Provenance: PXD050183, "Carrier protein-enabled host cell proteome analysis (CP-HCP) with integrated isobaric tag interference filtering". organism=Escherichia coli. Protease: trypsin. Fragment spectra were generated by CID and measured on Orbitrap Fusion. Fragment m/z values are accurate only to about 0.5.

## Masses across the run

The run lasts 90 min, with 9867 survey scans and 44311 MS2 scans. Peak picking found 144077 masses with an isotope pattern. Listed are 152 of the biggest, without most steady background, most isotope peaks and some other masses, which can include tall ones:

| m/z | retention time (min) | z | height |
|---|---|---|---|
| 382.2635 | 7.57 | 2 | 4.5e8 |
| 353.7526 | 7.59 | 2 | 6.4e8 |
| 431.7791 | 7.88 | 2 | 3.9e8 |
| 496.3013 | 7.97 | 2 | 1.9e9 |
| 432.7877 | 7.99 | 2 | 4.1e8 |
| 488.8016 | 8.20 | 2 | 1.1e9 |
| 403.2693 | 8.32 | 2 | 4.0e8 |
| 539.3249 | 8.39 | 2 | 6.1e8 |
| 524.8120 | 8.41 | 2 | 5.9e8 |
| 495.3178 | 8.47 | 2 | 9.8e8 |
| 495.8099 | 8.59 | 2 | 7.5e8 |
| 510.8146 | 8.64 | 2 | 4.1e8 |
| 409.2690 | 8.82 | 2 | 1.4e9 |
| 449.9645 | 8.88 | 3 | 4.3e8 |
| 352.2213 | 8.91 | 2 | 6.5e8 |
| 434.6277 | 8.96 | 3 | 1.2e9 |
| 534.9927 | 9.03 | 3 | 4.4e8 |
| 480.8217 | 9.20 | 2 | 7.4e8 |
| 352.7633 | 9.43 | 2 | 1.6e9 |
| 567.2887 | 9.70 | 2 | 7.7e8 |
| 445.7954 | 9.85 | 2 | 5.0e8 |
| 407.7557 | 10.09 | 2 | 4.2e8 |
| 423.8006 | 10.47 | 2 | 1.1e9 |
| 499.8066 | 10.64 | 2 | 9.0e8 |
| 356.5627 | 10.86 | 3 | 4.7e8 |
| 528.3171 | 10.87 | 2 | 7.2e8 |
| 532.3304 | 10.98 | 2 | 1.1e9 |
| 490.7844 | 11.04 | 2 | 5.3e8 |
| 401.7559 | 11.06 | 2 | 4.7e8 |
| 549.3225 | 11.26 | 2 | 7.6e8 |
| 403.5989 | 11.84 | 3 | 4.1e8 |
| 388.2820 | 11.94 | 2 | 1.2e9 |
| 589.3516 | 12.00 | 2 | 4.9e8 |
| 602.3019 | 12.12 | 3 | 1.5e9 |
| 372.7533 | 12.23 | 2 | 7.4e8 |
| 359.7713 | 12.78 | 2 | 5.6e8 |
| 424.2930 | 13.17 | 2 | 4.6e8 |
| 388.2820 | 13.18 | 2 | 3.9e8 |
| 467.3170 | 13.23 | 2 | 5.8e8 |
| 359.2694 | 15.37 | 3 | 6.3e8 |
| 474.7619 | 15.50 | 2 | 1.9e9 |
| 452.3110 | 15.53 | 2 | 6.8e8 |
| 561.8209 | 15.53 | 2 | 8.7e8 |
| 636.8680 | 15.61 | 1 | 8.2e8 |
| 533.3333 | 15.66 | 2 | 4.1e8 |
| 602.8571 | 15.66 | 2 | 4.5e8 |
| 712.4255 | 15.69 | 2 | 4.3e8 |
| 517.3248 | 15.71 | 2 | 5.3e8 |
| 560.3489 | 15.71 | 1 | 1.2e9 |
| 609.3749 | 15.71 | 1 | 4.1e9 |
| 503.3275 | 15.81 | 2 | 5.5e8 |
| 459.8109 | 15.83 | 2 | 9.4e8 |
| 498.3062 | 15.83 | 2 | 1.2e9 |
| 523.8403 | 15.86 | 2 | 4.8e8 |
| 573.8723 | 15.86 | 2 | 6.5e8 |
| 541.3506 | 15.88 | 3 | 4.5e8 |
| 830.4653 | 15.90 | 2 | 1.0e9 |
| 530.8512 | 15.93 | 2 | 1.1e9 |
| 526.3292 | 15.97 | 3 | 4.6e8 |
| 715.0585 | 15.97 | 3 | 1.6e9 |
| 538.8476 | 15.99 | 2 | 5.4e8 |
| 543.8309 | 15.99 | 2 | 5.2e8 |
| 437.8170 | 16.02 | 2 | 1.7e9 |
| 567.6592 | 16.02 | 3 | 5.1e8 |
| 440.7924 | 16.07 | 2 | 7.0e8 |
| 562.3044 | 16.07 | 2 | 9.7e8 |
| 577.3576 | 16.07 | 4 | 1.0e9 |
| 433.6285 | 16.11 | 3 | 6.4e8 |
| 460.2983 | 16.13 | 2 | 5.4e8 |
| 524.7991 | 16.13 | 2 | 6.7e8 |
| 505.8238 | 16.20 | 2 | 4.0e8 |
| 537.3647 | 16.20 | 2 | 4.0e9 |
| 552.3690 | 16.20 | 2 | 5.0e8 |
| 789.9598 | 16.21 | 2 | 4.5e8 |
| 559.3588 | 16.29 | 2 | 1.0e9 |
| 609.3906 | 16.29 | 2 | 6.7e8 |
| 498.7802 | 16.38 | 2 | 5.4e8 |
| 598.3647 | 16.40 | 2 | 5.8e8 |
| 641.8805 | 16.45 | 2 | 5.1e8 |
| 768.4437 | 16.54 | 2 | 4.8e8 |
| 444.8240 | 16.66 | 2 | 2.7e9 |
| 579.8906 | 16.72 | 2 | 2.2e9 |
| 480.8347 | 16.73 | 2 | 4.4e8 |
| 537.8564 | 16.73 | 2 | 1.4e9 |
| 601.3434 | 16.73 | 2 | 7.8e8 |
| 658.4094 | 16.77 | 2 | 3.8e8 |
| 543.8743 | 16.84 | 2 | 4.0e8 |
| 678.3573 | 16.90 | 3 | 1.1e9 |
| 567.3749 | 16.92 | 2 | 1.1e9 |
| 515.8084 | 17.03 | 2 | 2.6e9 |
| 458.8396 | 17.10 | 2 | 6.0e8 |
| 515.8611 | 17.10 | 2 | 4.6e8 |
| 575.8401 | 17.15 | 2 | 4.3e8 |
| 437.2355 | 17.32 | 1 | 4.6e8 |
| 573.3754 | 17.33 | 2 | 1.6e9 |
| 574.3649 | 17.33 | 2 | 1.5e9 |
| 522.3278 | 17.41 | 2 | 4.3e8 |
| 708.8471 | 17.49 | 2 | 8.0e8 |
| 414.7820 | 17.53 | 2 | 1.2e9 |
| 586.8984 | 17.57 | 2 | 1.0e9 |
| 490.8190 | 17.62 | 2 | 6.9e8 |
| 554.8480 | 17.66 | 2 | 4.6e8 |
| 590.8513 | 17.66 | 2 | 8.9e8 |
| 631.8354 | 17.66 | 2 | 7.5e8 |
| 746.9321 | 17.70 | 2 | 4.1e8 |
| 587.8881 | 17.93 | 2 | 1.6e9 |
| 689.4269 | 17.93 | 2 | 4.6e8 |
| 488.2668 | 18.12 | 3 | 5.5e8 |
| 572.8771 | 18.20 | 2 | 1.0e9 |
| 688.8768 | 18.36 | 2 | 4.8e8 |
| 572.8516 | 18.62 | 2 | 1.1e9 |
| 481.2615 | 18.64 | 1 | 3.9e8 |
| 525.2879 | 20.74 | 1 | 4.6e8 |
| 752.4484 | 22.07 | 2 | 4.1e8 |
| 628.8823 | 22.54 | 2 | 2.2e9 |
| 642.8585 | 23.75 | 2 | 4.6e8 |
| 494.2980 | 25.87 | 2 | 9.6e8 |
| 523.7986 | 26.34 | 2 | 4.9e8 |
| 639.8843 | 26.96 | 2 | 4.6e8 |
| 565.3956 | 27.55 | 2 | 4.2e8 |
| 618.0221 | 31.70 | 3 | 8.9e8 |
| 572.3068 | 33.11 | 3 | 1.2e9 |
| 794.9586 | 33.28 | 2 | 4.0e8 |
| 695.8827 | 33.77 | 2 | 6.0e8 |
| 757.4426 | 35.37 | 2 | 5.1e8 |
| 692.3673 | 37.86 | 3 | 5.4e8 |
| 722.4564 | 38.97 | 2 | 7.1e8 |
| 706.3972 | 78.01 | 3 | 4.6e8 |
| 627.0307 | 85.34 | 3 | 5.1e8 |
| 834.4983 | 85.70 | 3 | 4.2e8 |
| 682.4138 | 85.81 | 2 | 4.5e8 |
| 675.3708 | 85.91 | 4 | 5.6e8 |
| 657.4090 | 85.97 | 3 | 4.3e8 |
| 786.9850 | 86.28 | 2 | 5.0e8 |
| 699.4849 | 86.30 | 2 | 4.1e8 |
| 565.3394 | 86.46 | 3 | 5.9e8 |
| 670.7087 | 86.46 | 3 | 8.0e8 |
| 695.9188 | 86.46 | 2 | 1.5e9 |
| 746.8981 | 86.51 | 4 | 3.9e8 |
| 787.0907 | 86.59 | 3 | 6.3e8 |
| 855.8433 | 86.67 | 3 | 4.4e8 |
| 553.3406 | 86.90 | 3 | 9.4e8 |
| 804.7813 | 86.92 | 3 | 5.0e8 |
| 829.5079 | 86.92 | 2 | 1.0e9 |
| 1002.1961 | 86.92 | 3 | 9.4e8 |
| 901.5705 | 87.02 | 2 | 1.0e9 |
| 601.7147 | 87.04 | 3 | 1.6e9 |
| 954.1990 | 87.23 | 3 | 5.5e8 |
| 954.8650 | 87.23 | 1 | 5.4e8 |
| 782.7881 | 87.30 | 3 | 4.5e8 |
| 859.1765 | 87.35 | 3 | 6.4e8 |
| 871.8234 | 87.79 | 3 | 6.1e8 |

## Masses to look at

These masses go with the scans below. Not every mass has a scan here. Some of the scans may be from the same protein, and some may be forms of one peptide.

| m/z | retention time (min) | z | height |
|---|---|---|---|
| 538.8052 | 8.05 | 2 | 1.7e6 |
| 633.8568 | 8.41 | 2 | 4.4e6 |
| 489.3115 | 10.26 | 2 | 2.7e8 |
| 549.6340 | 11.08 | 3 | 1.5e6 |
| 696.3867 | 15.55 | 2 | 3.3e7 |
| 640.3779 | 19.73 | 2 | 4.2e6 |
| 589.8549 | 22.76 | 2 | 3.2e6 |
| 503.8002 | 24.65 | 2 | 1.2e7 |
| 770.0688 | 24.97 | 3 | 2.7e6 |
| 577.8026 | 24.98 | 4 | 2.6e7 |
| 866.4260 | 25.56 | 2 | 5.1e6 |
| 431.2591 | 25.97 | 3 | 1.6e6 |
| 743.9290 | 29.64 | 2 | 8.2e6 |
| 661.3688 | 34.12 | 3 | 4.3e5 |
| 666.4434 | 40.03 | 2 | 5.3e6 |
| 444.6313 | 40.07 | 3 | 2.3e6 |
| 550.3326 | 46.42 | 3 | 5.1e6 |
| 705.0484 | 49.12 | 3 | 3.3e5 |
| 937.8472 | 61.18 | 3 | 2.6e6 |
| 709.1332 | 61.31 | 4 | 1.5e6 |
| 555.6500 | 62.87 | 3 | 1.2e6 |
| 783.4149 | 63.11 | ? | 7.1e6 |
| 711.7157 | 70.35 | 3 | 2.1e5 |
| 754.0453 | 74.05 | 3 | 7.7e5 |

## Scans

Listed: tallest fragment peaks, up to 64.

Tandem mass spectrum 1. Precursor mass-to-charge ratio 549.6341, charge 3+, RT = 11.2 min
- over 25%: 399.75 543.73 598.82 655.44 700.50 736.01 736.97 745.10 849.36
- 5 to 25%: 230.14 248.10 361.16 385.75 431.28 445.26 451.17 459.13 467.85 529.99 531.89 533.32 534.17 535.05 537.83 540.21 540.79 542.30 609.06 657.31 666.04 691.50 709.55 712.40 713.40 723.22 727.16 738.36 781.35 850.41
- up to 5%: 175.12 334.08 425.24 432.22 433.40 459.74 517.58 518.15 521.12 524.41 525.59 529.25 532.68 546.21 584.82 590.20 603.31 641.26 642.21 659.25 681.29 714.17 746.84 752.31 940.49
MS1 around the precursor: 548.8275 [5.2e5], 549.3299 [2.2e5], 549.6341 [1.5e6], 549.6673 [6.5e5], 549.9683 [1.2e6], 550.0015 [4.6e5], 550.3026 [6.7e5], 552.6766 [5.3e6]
Fragment annotation:
y1 175.12
y3 451.17
y5 681.29
y6 752.31
y7 849.36
y7²⁺ 425.24
y10²⁺ 609.06
y11²⁺ 666.04
b2 431.28
b4 642.21
b5²⁺ 399.75
b9²⁺ 598.82
b10²⁺ 655.44
b11²⁺ 736.97
b5-NH3 781.35
parent-H2O³⁺ 543.73
b2 iso1 432.22
y7 iso1 850.41
ID: (+229.16)-SNPNRPATEIYR (prob. 0.99)
From: Putative periplasmic trehalase (treA, Q8XDH7)

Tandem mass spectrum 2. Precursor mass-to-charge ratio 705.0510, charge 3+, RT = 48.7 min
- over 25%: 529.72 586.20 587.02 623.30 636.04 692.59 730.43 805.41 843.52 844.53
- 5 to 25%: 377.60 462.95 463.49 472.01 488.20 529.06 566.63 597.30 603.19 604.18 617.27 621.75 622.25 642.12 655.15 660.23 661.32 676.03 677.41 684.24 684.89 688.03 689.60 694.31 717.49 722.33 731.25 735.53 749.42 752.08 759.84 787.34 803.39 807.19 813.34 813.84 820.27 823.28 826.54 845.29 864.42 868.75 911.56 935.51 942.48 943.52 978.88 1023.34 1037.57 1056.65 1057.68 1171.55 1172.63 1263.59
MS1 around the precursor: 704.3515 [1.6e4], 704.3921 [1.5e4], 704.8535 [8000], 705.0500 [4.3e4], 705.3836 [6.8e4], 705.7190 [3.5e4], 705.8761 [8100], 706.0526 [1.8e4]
Fragment annotation:
y4 488.20
y5 617.27
y6 730.43
y7 843.52
y9 1056.65
y9²⁺ 529.06
y11²⁺ 655.15
b3 603.19
b5 805.41
b7²⁺ 529.72
b8 1171.55
b9²⁺ 636.04
b10²⁺ 692.59
b12²⁺ 813.84
y7-NH3 826.54
b5-H2O 787.34
b14-H2O²⁺ 911.56
y8²⁺ or b6²⁺ 472.01
b8²⁺ or y10²⁺ 586.20
b6 or y8 942.48
y6 iso1 731.25
y7 iso1 844.53
b8 iso1 1172.63
ID: (+229.16)-MQNTTHDNVILELTVR (prob. 0.99)
From: Acetolactate synthase isozyme 1 small subunit (ilvN, P0ADG0)

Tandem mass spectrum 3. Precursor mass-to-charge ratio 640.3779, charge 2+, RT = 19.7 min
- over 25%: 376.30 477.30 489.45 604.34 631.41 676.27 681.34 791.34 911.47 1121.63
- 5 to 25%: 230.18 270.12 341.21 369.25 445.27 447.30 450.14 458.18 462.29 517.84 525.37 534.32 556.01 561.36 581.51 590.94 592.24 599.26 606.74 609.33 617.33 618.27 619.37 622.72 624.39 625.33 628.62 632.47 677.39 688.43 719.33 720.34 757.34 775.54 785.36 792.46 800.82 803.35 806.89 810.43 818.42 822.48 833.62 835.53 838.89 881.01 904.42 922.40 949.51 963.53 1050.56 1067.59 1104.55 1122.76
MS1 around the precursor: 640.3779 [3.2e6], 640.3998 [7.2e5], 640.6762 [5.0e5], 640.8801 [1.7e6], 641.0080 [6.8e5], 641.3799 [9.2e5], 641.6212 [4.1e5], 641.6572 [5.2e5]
Fragment annotation:
y1 376.30
y2 489.45
y3 604.34
y4 719.33
y5 818.42
y6 949.51
b2 462.29
b3 561.36
b4 676.27
b5 791.34
b6 904.42
b2-NH3 445.27
parent-H2O²⁺ 631.41
b4 iso1 677.39
b5 iso1 792.46
ID: (+229.16)-TMVDDLK(+229.16) (prob. 0.99)
From: Alanine--tRNA ligase (alaS, P00957)

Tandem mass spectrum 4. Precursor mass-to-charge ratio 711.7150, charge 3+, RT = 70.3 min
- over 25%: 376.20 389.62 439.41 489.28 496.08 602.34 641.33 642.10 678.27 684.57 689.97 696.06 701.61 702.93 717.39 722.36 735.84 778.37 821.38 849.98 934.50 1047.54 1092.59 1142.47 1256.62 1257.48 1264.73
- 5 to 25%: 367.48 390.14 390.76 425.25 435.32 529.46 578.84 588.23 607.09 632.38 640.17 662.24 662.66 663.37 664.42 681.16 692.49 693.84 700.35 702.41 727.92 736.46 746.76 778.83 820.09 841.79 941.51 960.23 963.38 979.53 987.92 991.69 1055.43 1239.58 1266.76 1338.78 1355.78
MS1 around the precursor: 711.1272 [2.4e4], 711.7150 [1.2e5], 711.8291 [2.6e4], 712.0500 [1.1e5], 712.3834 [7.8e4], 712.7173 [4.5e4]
Fragment annotation:
y3 435.32
y5 663.37
y7 941.51
y8 1055.43
y9 1142.47
y10 1256.62
y12²⁺ 746.76
y14³⁺ 578.84
b4 641.33
b6²⁺ 439.41
b11²⁺ 735.84
b13²⁺ 849.98
y6²⁺ or b5²⁺ 389.62
y11²⁺ or b10²⁺ 678.27
y6 or b5 778.37
b10 or y11 1355.78
y10 iso1 1257.48
ID: (+229.16)-AVLQHVNSNYDIDLFR (prob. 0.99)
From: Alanine--tRNA ligase (alaS, P00957)

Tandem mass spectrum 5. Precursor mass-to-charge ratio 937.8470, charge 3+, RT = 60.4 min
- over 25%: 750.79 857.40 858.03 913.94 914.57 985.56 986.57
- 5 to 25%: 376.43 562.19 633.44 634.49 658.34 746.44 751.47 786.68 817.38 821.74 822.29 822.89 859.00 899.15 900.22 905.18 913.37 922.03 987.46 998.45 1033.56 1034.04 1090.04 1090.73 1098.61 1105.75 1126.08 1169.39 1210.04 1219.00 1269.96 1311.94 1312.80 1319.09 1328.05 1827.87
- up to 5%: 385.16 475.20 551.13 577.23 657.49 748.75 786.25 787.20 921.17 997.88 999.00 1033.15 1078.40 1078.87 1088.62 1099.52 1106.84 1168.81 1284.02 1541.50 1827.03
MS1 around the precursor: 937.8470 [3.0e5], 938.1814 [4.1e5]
Fragment annotation:
y2 475.20
y3 562.19
y4 633.44
y5 746.44
y6 817.38
y8 985.56
y9 1098.61
y12 1311.94
y18²⁺ 921.17
b6²⁺ 385.16
b7 900.22
b14²⁺ 750.79
b15²⁺ 786.25
b16²⁺ 822.29
b18 1827.03
b18²⁺ 913.94
b20²⁺ 997.88
b21²⁺ 1033.56
b22²⁺ 1090.04
b25²⁺ 1219.00
b17²⁺ or y17²⁺ 857.40
y4 iso1 634.49
y8 iso1 986.57
ID: (+229.16)-GGGRPDMAQAGGTDAAALPAALASVK(+229.16) (prob. 0.99)
From: Alanine--tRNA ligase (alaS, P00957)

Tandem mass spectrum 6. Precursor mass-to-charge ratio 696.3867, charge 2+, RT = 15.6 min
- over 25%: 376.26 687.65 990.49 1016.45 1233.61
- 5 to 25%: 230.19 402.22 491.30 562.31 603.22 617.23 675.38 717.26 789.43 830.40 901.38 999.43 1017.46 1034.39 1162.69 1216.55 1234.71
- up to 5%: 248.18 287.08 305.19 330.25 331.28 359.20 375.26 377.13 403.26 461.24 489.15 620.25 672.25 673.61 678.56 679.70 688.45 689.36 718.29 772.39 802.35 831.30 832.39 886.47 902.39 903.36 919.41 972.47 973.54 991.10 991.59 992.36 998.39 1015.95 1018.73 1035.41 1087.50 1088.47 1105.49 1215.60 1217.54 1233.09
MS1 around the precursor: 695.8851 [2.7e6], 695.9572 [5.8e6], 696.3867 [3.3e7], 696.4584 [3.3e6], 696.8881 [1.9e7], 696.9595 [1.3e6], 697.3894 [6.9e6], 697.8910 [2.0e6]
Fragment annotation:
y1 376.26
y2 491.30
y3 562.31
y4 675.38
y5 789.43
y6 903.36
y7 990.49
y8 1105.49
b2 402.22
b4 603.22
b5 717.26
b6 830.40
b7 901.38
b8 1016.45
b8-NH3 999.43
a6 802.35
parent-H2O²⁺ 687.65
y1 iso1 377.13
b2 iso1 403.26
b5 iso1 718.29
b6 iso1 831.30
b7 iso1 902.39
b8 iso1 1017.46
ID: (+229.16)-GDSNNLADK(+229.16) (prob. 0.99)
From: Alanine--tRNA ligase (alaS, P00957)

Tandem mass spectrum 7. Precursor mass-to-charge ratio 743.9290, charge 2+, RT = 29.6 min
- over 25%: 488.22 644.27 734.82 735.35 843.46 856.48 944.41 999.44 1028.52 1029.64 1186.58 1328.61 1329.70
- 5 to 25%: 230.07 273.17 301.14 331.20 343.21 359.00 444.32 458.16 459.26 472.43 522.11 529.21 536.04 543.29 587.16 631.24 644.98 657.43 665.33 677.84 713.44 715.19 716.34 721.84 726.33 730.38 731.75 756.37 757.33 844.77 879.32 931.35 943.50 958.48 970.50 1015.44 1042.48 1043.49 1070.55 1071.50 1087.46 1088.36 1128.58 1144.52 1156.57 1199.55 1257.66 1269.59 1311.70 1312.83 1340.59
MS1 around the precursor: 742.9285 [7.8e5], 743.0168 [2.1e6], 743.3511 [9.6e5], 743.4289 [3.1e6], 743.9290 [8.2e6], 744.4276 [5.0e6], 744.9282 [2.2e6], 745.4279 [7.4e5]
Fragment annotation:
y5 631.24
y6 730.38
y7 843.46
y8 958.48
y9 1087.46
y10 1186.58
b1 301.14
b3 529.21
b4 644.27
b5 757.33
b6 856.48
b7 970.50
b9 1199.55
a1 273.17
a8 1043.49
parent-H2O²⁺ 734.82
y9 iso1 1088.36
ID: (+229.16)-AVEDLVNTQIR (prob. 0.99)
From: Alanine--tRNA ligase (alaS, P00957)

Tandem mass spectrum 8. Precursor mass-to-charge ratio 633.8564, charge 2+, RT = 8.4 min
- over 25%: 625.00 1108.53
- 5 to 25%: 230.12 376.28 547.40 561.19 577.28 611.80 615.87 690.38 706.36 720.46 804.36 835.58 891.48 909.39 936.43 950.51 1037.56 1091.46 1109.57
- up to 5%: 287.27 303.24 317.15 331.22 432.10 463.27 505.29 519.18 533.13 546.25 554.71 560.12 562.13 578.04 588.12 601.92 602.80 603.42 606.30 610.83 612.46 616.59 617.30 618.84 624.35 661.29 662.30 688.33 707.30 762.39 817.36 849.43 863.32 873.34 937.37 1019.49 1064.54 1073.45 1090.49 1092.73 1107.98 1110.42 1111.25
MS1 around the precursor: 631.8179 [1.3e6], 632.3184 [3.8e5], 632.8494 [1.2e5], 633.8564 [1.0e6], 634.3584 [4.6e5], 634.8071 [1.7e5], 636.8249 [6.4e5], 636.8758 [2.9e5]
Fragment annotation:
y1 376.28
y2 505.29
y3 606.30
y4 720.46
y5 849.43
y6 950.51
b1 317.15
b3 547.40
b5 762.39
b6 891.48
parent-H2O²⁺ 625.00
ID: (+229.16)-STENTEK(+229.16) (prob. 0.99)
From: Putative periplasmic trehalase (treA, Q8XDH7)

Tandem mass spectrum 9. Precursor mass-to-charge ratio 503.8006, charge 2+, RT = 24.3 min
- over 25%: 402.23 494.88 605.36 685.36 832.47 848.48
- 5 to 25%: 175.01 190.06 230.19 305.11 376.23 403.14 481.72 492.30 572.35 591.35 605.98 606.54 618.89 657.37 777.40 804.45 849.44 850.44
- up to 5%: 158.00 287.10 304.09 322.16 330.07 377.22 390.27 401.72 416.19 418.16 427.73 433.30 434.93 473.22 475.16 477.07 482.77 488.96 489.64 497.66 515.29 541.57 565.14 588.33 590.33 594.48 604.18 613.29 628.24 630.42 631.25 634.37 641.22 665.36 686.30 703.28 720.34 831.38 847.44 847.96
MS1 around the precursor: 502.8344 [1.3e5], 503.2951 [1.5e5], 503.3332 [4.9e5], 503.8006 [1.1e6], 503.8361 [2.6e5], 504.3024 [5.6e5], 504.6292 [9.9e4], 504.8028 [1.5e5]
Fragment annotation:
y1 175.01
y2 322.16
y4 492.30
y5 605.36
y6 720.34
b1 287.10
b2 402.23
b3 515.29
b4 572.35
b5 685.36
b6 832.47
y1-NH3 158.00
y2-NH3 305.11
y3-NH3 418.16
y6-NH3 703.28
a5 657.37
a6 804.45
parent-H2O²⁺ 494.88
b2 iso1 403.14
b5 iso1 686.30
ID: (+229.16)-GDIGLFR (prob. 0.99)
From: Alanine--tRNA ligase (alaS, P00957)

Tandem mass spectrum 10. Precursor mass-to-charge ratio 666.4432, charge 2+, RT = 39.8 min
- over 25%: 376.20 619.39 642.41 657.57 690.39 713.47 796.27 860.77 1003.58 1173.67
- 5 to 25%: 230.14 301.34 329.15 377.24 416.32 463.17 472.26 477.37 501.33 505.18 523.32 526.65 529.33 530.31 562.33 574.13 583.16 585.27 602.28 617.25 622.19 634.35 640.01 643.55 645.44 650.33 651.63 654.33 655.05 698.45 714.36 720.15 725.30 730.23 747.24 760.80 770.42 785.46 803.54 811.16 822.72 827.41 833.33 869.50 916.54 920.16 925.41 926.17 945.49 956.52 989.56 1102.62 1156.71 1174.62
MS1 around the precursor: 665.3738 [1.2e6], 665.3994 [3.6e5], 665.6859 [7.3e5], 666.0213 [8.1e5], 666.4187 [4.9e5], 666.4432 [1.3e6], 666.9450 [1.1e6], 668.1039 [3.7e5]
Fragment annotation:
y1 376.20
y2 463.17
y3 562.33
y4 619.39
y5 690.39
y6 803.54
y7 916.54
y8 1003.58
b1 329.15
b2 416.32
b3 529.33
b4 642.41
b5 713.47
b6 770.42
b7 869.50
b8 956.52
y4-NH3 602.28
y6-H2O 785.46
a3 501.33
parent-H2O²⁺ 657.57
y1 iso1 377.24
b3 iso1 530.31
b4 iso1 643.55
b5 iso1 714.36
ID: (+229.16)-VSLIAGVSK(+229.16) (prob. 0.99)
From: Alanine--tRNA ligase (alaS, P00957)

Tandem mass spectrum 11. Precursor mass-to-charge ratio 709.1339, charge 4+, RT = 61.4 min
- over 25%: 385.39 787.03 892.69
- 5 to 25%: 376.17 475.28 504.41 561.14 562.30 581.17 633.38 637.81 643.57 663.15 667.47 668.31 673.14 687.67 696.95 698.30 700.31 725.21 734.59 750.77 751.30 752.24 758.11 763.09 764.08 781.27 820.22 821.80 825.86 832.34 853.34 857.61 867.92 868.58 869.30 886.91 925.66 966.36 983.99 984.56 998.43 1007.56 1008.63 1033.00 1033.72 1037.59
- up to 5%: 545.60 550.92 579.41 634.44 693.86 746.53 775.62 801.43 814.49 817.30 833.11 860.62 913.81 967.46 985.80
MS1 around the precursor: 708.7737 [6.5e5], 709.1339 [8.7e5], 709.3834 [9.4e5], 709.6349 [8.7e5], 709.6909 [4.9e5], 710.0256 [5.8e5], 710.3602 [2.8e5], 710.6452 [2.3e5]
Fragment annotation: no assignments
ID: no confident match

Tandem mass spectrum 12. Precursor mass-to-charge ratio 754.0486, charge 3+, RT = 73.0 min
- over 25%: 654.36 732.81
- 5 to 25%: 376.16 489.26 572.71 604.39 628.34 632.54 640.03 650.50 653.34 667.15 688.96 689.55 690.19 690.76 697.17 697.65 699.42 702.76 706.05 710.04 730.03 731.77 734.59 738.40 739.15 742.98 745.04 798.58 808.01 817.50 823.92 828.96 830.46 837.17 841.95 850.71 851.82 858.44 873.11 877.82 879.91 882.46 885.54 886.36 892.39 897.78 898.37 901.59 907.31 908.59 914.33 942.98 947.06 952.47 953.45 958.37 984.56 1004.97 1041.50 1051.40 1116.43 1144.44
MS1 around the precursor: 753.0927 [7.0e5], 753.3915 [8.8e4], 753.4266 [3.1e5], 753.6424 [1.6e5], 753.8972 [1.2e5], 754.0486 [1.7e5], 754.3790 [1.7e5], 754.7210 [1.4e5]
Fragment annotation:
y1 376.16
y2 489.26
y3 604.39
y5 882.46
y6 953.45
y7 1116.43
b6 958.37
b7 1144.44
b7²⁺ 572.71
b8²⁺ 654.36
b11²⁺ 828.96
b12²⁺ 886.36
b13²⁺ 942.98
ID: (+229.16)-WNDQQGWYADYDLK(+229.16) (prob. 0.90)
From: Putative periplasmic trehalase (treA, Q8XDH7)

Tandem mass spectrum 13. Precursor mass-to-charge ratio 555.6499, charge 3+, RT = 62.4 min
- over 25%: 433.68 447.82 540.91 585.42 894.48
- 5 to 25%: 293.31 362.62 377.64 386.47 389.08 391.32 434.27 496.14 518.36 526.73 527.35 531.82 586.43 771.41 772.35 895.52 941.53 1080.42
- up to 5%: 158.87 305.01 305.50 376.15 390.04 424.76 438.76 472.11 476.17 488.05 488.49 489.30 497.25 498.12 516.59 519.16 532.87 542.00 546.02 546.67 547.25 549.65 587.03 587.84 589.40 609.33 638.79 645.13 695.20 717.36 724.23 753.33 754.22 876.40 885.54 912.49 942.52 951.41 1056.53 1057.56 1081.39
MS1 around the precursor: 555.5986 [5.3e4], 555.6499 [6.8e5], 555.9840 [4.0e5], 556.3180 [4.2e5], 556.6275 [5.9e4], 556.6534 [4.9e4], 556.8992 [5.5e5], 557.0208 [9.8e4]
Fragment annotation:
y3 389.08
y5²⁺ 293.31
y6 771.41
y6²⁺ 386.47
y8 941.53
y9 1056.53
b2 496.14
b4²⁺ 362.62
b5²⁺ 391.32
b6 894.48
b6²⁺ 447.82
b7 1080.42
b7²⁺ 540.91
b8²⁺ 589.40
b9²⁺ 638.79
y7-H2O²⁺ 433.68
b7-H2O²⁺ 531.82
y5 or y10²⁺ 585.42
y3 iso1 390.04
b2 iso1 497.25
y6 iso1 772.35
b6 iso1 895.52
y8 iso1 942.52
y9 iso1 1057.56
b7 iso1 1081.39
ID: (+229.16)-EHIDGLWPVLTR (prob. 0.99)
From: Putative periplasmic trehalase (treA, Q8XDH7)

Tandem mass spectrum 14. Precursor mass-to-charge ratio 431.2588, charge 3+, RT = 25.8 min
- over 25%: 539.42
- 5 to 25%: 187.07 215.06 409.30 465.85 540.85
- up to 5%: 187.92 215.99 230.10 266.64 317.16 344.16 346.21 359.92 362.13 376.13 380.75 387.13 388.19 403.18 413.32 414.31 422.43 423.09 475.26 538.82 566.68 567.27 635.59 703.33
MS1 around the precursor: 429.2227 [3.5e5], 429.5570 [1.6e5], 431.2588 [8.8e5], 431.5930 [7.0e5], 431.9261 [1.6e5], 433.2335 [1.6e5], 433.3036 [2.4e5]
Fragment annotation:
y5²⁺ 409.30
y6²⁺ 465.85
y7²⁺ 539.42
y7³⁺ 359.92
b2 215.06
b3 362.13
b4 475.26
a2 187.07
ID: DVFLGLDK(+229.16)R (prob. 0.99)
From: Alanine--tRNA ligase (alaS, P00957)

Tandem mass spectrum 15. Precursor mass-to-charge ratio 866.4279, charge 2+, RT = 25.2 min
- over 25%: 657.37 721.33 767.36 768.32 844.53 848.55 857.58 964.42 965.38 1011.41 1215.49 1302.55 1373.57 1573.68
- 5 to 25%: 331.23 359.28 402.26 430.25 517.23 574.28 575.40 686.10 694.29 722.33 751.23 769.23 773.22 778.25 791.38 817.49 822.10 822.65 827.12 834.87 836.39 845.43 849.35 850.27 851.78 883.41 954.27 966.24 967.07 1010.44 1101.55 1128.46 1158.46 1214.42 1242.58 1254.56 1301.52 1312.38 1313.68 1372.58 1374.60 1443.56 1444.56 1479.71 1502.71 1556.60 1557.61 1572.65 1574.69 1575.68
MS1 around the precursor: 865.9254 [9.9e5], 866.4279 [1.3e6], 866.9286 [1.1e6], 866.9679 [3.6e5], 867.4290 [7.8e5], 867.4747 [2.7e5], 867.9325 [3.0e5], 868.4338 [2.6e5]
Fragment annotation:
y7 883.41
y8 954.27
y9 1011.41
y10 1158.46
y11 1215.49
y12 1302.55
y13 1373.57
b1 359.28
b2 430.25
b3 517.23
b4 574.28
b5 721.33
b6 778.25
b8 964.42
b10 1242.58
b11 1313.68
b12 1444.56
b13 1557.61
y6-NH3 751.23
a1 331.23
parent-H2O²⁺ 857.58
y13 iso1 1374.60
ID: (+229.16)-EASGFGADYN(+0.98)AMIR (prob. 0.45)
From: Alanine--tRNA ligase (alaS, P00957), if the peptide is right

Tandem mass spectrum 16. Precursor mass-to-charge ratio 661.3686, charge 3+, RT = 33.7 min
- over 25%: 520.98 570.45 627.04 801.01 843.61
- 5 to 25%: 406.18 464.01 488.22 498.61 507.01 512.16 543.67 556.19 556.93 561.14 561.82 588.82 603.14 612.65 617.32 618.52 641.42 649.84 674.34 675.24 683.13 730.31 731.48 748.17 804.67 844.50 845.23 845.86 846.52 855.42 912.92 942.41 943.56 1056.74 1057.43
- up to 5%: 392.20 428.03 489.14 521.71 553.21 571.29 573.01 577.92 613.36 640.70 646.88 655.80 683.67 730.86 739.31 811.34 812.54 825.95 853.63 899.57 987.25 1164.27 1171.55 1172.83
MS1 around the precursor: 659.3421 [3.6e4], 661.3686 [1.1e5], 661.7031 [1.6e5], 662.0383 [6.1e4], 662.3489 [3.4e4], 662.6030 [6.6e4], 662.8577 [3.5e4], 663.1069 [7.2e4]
Relative to scan 2, this peptide measures about 131.05 Da lighter. Recurring here: that scan's y4, y5, y6, y7 and y9. Shifted by that mass, divided by the ion's charge: scan 2's b5 to 674.34 (b4 here), b7²⁺ to 464.01 (b6²⁺ here), b9²⁺ to 570.45 (b8²⁺ here), b10²⁺ to 627.04 (b9²⁺ here), b12²⁺ to 748.17 (b11²⁺ here).
Fragment annotation:
y4 488.22
y5 617.32
y6 730.31
y7 843.61
y8 942.41
y9 1056.74
y10 1171.55
b4 674.34
b5 811.34
b6²⁺ 464.01
b7²⁺ 520.98
b8²⁺ 570.45
b9²⁺ 627.04
b11²⁺ 748.17
b3-NH3 556.19
y7 iso1 844.50
y8 iso1 943.56
ID: (+229.16)-QNTTHDNVILELTVR (prob. 0.99)
From: Acetolactate synthase isozyme 1 small subunit (ilvN, P0ADG0)

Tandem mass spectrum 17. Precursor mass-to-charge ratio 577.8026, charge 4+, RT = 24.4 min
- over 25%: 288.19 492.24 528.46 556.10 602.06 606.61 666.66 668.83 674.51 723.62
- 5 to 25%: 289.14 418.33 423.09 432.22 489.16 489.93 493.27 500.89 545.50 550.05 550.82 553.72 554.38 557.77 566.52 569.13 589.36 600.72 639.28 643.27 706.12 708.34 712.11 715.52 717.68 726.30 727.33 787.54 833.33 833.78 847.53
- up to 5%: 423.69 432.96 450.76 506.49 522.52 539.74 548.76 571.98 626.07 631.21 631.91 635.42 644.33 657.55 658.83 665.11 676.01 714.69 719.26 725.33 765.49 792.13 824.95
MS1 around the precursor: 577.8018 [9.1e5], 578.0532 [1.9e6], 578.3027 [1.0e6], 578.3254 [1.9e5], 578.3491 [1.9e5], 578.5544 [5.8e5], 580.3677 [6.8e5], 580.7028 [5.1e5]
Fragment annotation:
y2 288.19
y5 643.27
y7²⁺ 566.52
y8²⁺ 602.06
y9²⁺ 666.66
y10²⁺ 723.62
y11³⁺ 528.46
y13³⁺ 606.61
b2 492.24
b3 639.28
b4 726.30
b5²⁺ 432.22
b6²⁺ 489.16
b7²⁺ 553.72
b8²⁺ 589.36
b10³⁺ 556.10
b13³⁺ 674.51
b14³⁺ 712.11
b4-H2O 708.34
b2 iso1 493.27
y5 iso1 644.33
b4 iso1 727.33
ID: (+229.16)-FDFSHNEAMK(+229.16)PEEIR (prob. 0.99)
From: Alanine--tRNA ligase (alaS, P00957)

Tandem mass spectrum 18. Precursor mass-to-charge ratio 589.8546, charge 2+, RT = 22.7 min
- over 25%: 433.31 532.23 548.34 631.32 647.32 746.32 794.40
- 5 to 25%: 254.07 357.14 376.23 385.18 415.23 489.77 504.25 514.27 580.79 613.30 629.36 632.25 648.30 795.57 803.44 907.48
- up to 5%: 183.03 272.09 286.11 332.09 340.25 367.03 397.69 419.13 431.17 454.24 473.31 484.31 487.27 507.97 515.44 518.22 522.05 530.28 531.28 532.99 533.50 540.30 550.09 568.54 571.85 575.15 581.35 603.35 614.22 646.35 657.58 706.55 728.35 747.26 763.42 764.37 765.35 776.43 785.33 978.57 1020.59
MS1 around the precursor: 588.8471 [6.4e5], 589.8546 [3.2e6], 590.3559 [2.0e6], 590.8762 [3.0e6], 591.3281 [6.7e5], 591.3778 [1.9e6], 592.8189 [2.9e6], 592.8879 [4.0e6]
Fragment annotation:
y1 376.23
y2 433.31
y3 548.34
y4 647.32
y5 794.40
y5²⁺ 397.69
y6 907.48
y6²⁺ 454.24
y7 978.57
y7²⁺ 489.77
y8²⁺ 540.30
b3 272.09
b4 385.18
b5 532.23
b6 631.32
b7 746.32
b8 803.44
y2-H2O 415.23
y3-H2O 530.28
y4-H2O 629.36
y5-H2O 776.43
b2-H2O 183.03
b3-H2O 254.07
b5-H2O 514.27
b6-H2O 613.30
b7-H2O 728.35
b8-H2O 785.33
a4 357.14
a5 504.25
a6 603.35
parent-H2O²⁺ 580.79
b5-H2O iso1 515.44
b6-H2O iso1 614.22
b6 iso1 632.25
y4 iso1 648.30
b7 iso1 747.26
y5 iso1 795.57
ID: VTALFVDGK(+229.16) (prob. 0.99)
From: Alanine--tRNA ligase (alaS, P00957)

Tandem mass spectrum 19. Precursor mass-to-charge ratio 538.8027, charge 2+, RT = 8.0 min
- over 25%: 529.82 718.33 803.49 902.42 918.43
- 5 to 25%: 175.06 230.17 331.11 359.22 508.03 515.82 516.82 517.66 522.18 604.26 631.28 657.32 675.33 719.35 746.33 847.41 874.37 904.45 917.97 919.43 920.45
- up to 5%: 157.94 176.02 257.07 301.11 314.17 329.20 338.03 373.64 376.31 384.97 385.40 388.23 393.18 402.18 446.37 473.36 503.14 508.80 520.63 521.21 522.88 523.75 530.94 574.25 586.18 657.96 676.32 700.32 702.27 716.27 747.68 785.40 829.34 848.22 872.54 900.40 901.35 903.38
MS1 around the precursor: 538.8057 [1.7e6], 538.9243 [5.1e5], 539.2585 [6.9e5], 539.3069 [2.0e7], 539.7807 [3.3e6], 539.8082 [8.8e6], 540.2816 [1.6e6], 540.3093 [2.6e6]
Fragment annotation:
y1 175.06
y4 402.18
y5 473.36
y7 631.28
y8 718.33
b1 359.22
b3 503.14
b4 604.26
b5 675.33
b6 746.33
b7 803.49
b8 902.42
y3-NH3 314.17
b4-H2O 586.18
b5-H2O 657.32
b7-H2O 785.40
parent-H2O²⁺ 529.82
b5 iso1 676.32
y8 iso1 719.35
b8 iso1 903.38
ID: (+229.16)-ESGTAAGVR (prob. 0.99)
From: Alanine--tRNA ligase (alaS, P00957)

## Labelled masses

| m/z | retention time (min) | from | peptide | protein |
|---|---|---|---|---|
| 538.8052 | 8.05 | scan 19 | (+229.16)-ESGTAAGVR | alaS |
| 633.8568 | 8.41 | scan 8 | (+229.16)-STENTEK(+229.16) | treA |
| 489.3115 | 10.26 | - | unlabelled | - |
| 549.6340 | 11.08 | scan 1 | (+229.16)-SNPNRPATEIYR | treA |
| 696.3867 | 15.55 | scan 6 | (+229.16)-GDSNNLADK(+229.16) | alaS |
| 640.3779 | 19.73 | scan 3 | (+229.16)-TMVDDLK(+229.16) | alaS |
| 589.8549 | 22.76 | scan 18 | VTALFVDGK(+229.16) | alaS |
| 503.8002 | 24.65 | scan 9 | (+229.16)-GDIGLFR | alaS |
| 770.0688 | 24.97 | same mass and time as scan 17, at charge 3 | (+229.16)-FDFSHNEAMK(+229.16)PEEIR | alaS |
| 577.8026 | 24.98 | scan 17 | (+229.16)-FDFSHNEAMK(+229.16)PEEIR | alaS |
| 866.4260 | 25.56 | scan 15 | (+229.16)-EASGFGADYN(+0.98)AMIR (only a guess) | alaS, if the peptide is right |
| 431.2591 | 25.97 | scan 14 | DVFLGLDK(+229.16)R | alaS |
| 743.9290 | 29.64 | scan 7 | (+229.16)-AVEDLVNTQIR | alaS |
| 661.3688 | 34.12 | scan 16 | (+229.16)-QNTTHDNVILELTVR | ilvN |
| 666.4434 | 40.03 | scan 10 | (+229.16)-VSLIAGVSK(+229.16) | alaS |
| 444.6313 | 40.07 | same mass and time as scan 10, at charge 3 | (+229.16)-VSLIAGVSK(+229.16) | alaS |
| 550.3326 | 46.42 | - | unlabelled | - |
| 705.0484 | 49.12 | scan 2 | (+229.16)-MQNTTHDNVILELTVR | ilvN |
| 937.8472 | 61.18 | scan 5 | (+229.16)-GGGRPDMAQAGGTDAAALPAALASVK(+229.16) | alaS |
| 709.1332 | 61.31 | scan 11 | unlabelled | - |
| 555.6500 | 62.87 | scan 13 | (+229.16)-EHIDGLWPVLTR | treA |
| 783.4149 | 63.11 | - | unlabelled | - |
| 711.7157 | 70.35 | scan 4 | (+229.16)-AVLQHVNSNYDIDLFR | alaS |
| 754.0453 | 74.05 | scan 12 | (+229.16)-WNDQQGWYADYDLK(+229.16) | treA |

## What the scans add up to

- Scans 1, 8, 12 and 13: 4 peptides of Putative periplasmic trehalase (treA, Q8XDH7). These scans cover residues 113-131, 286-297 and 376-389 of its 561 residues.
- Scans 2 and 16: 2 peptides of Acetolactate synthase isozyme 1 small subunit (ilvN, P0ADG0). These scans cover residues 1-16 of its 96 residues.
- Scans 3, 4, 5, 6, 7, 9, 10, 14, 17, 18 and 19: 11 peptides of Alanine--tRNA ligase (alaS, P00957). These scans cover residues 49-57, 246-261, 470-478, 596-621, 675-681, 685-693, 723-731, 788-794, 812-820 and 843-868 of its 876 residues. Scan 15 may belong here too.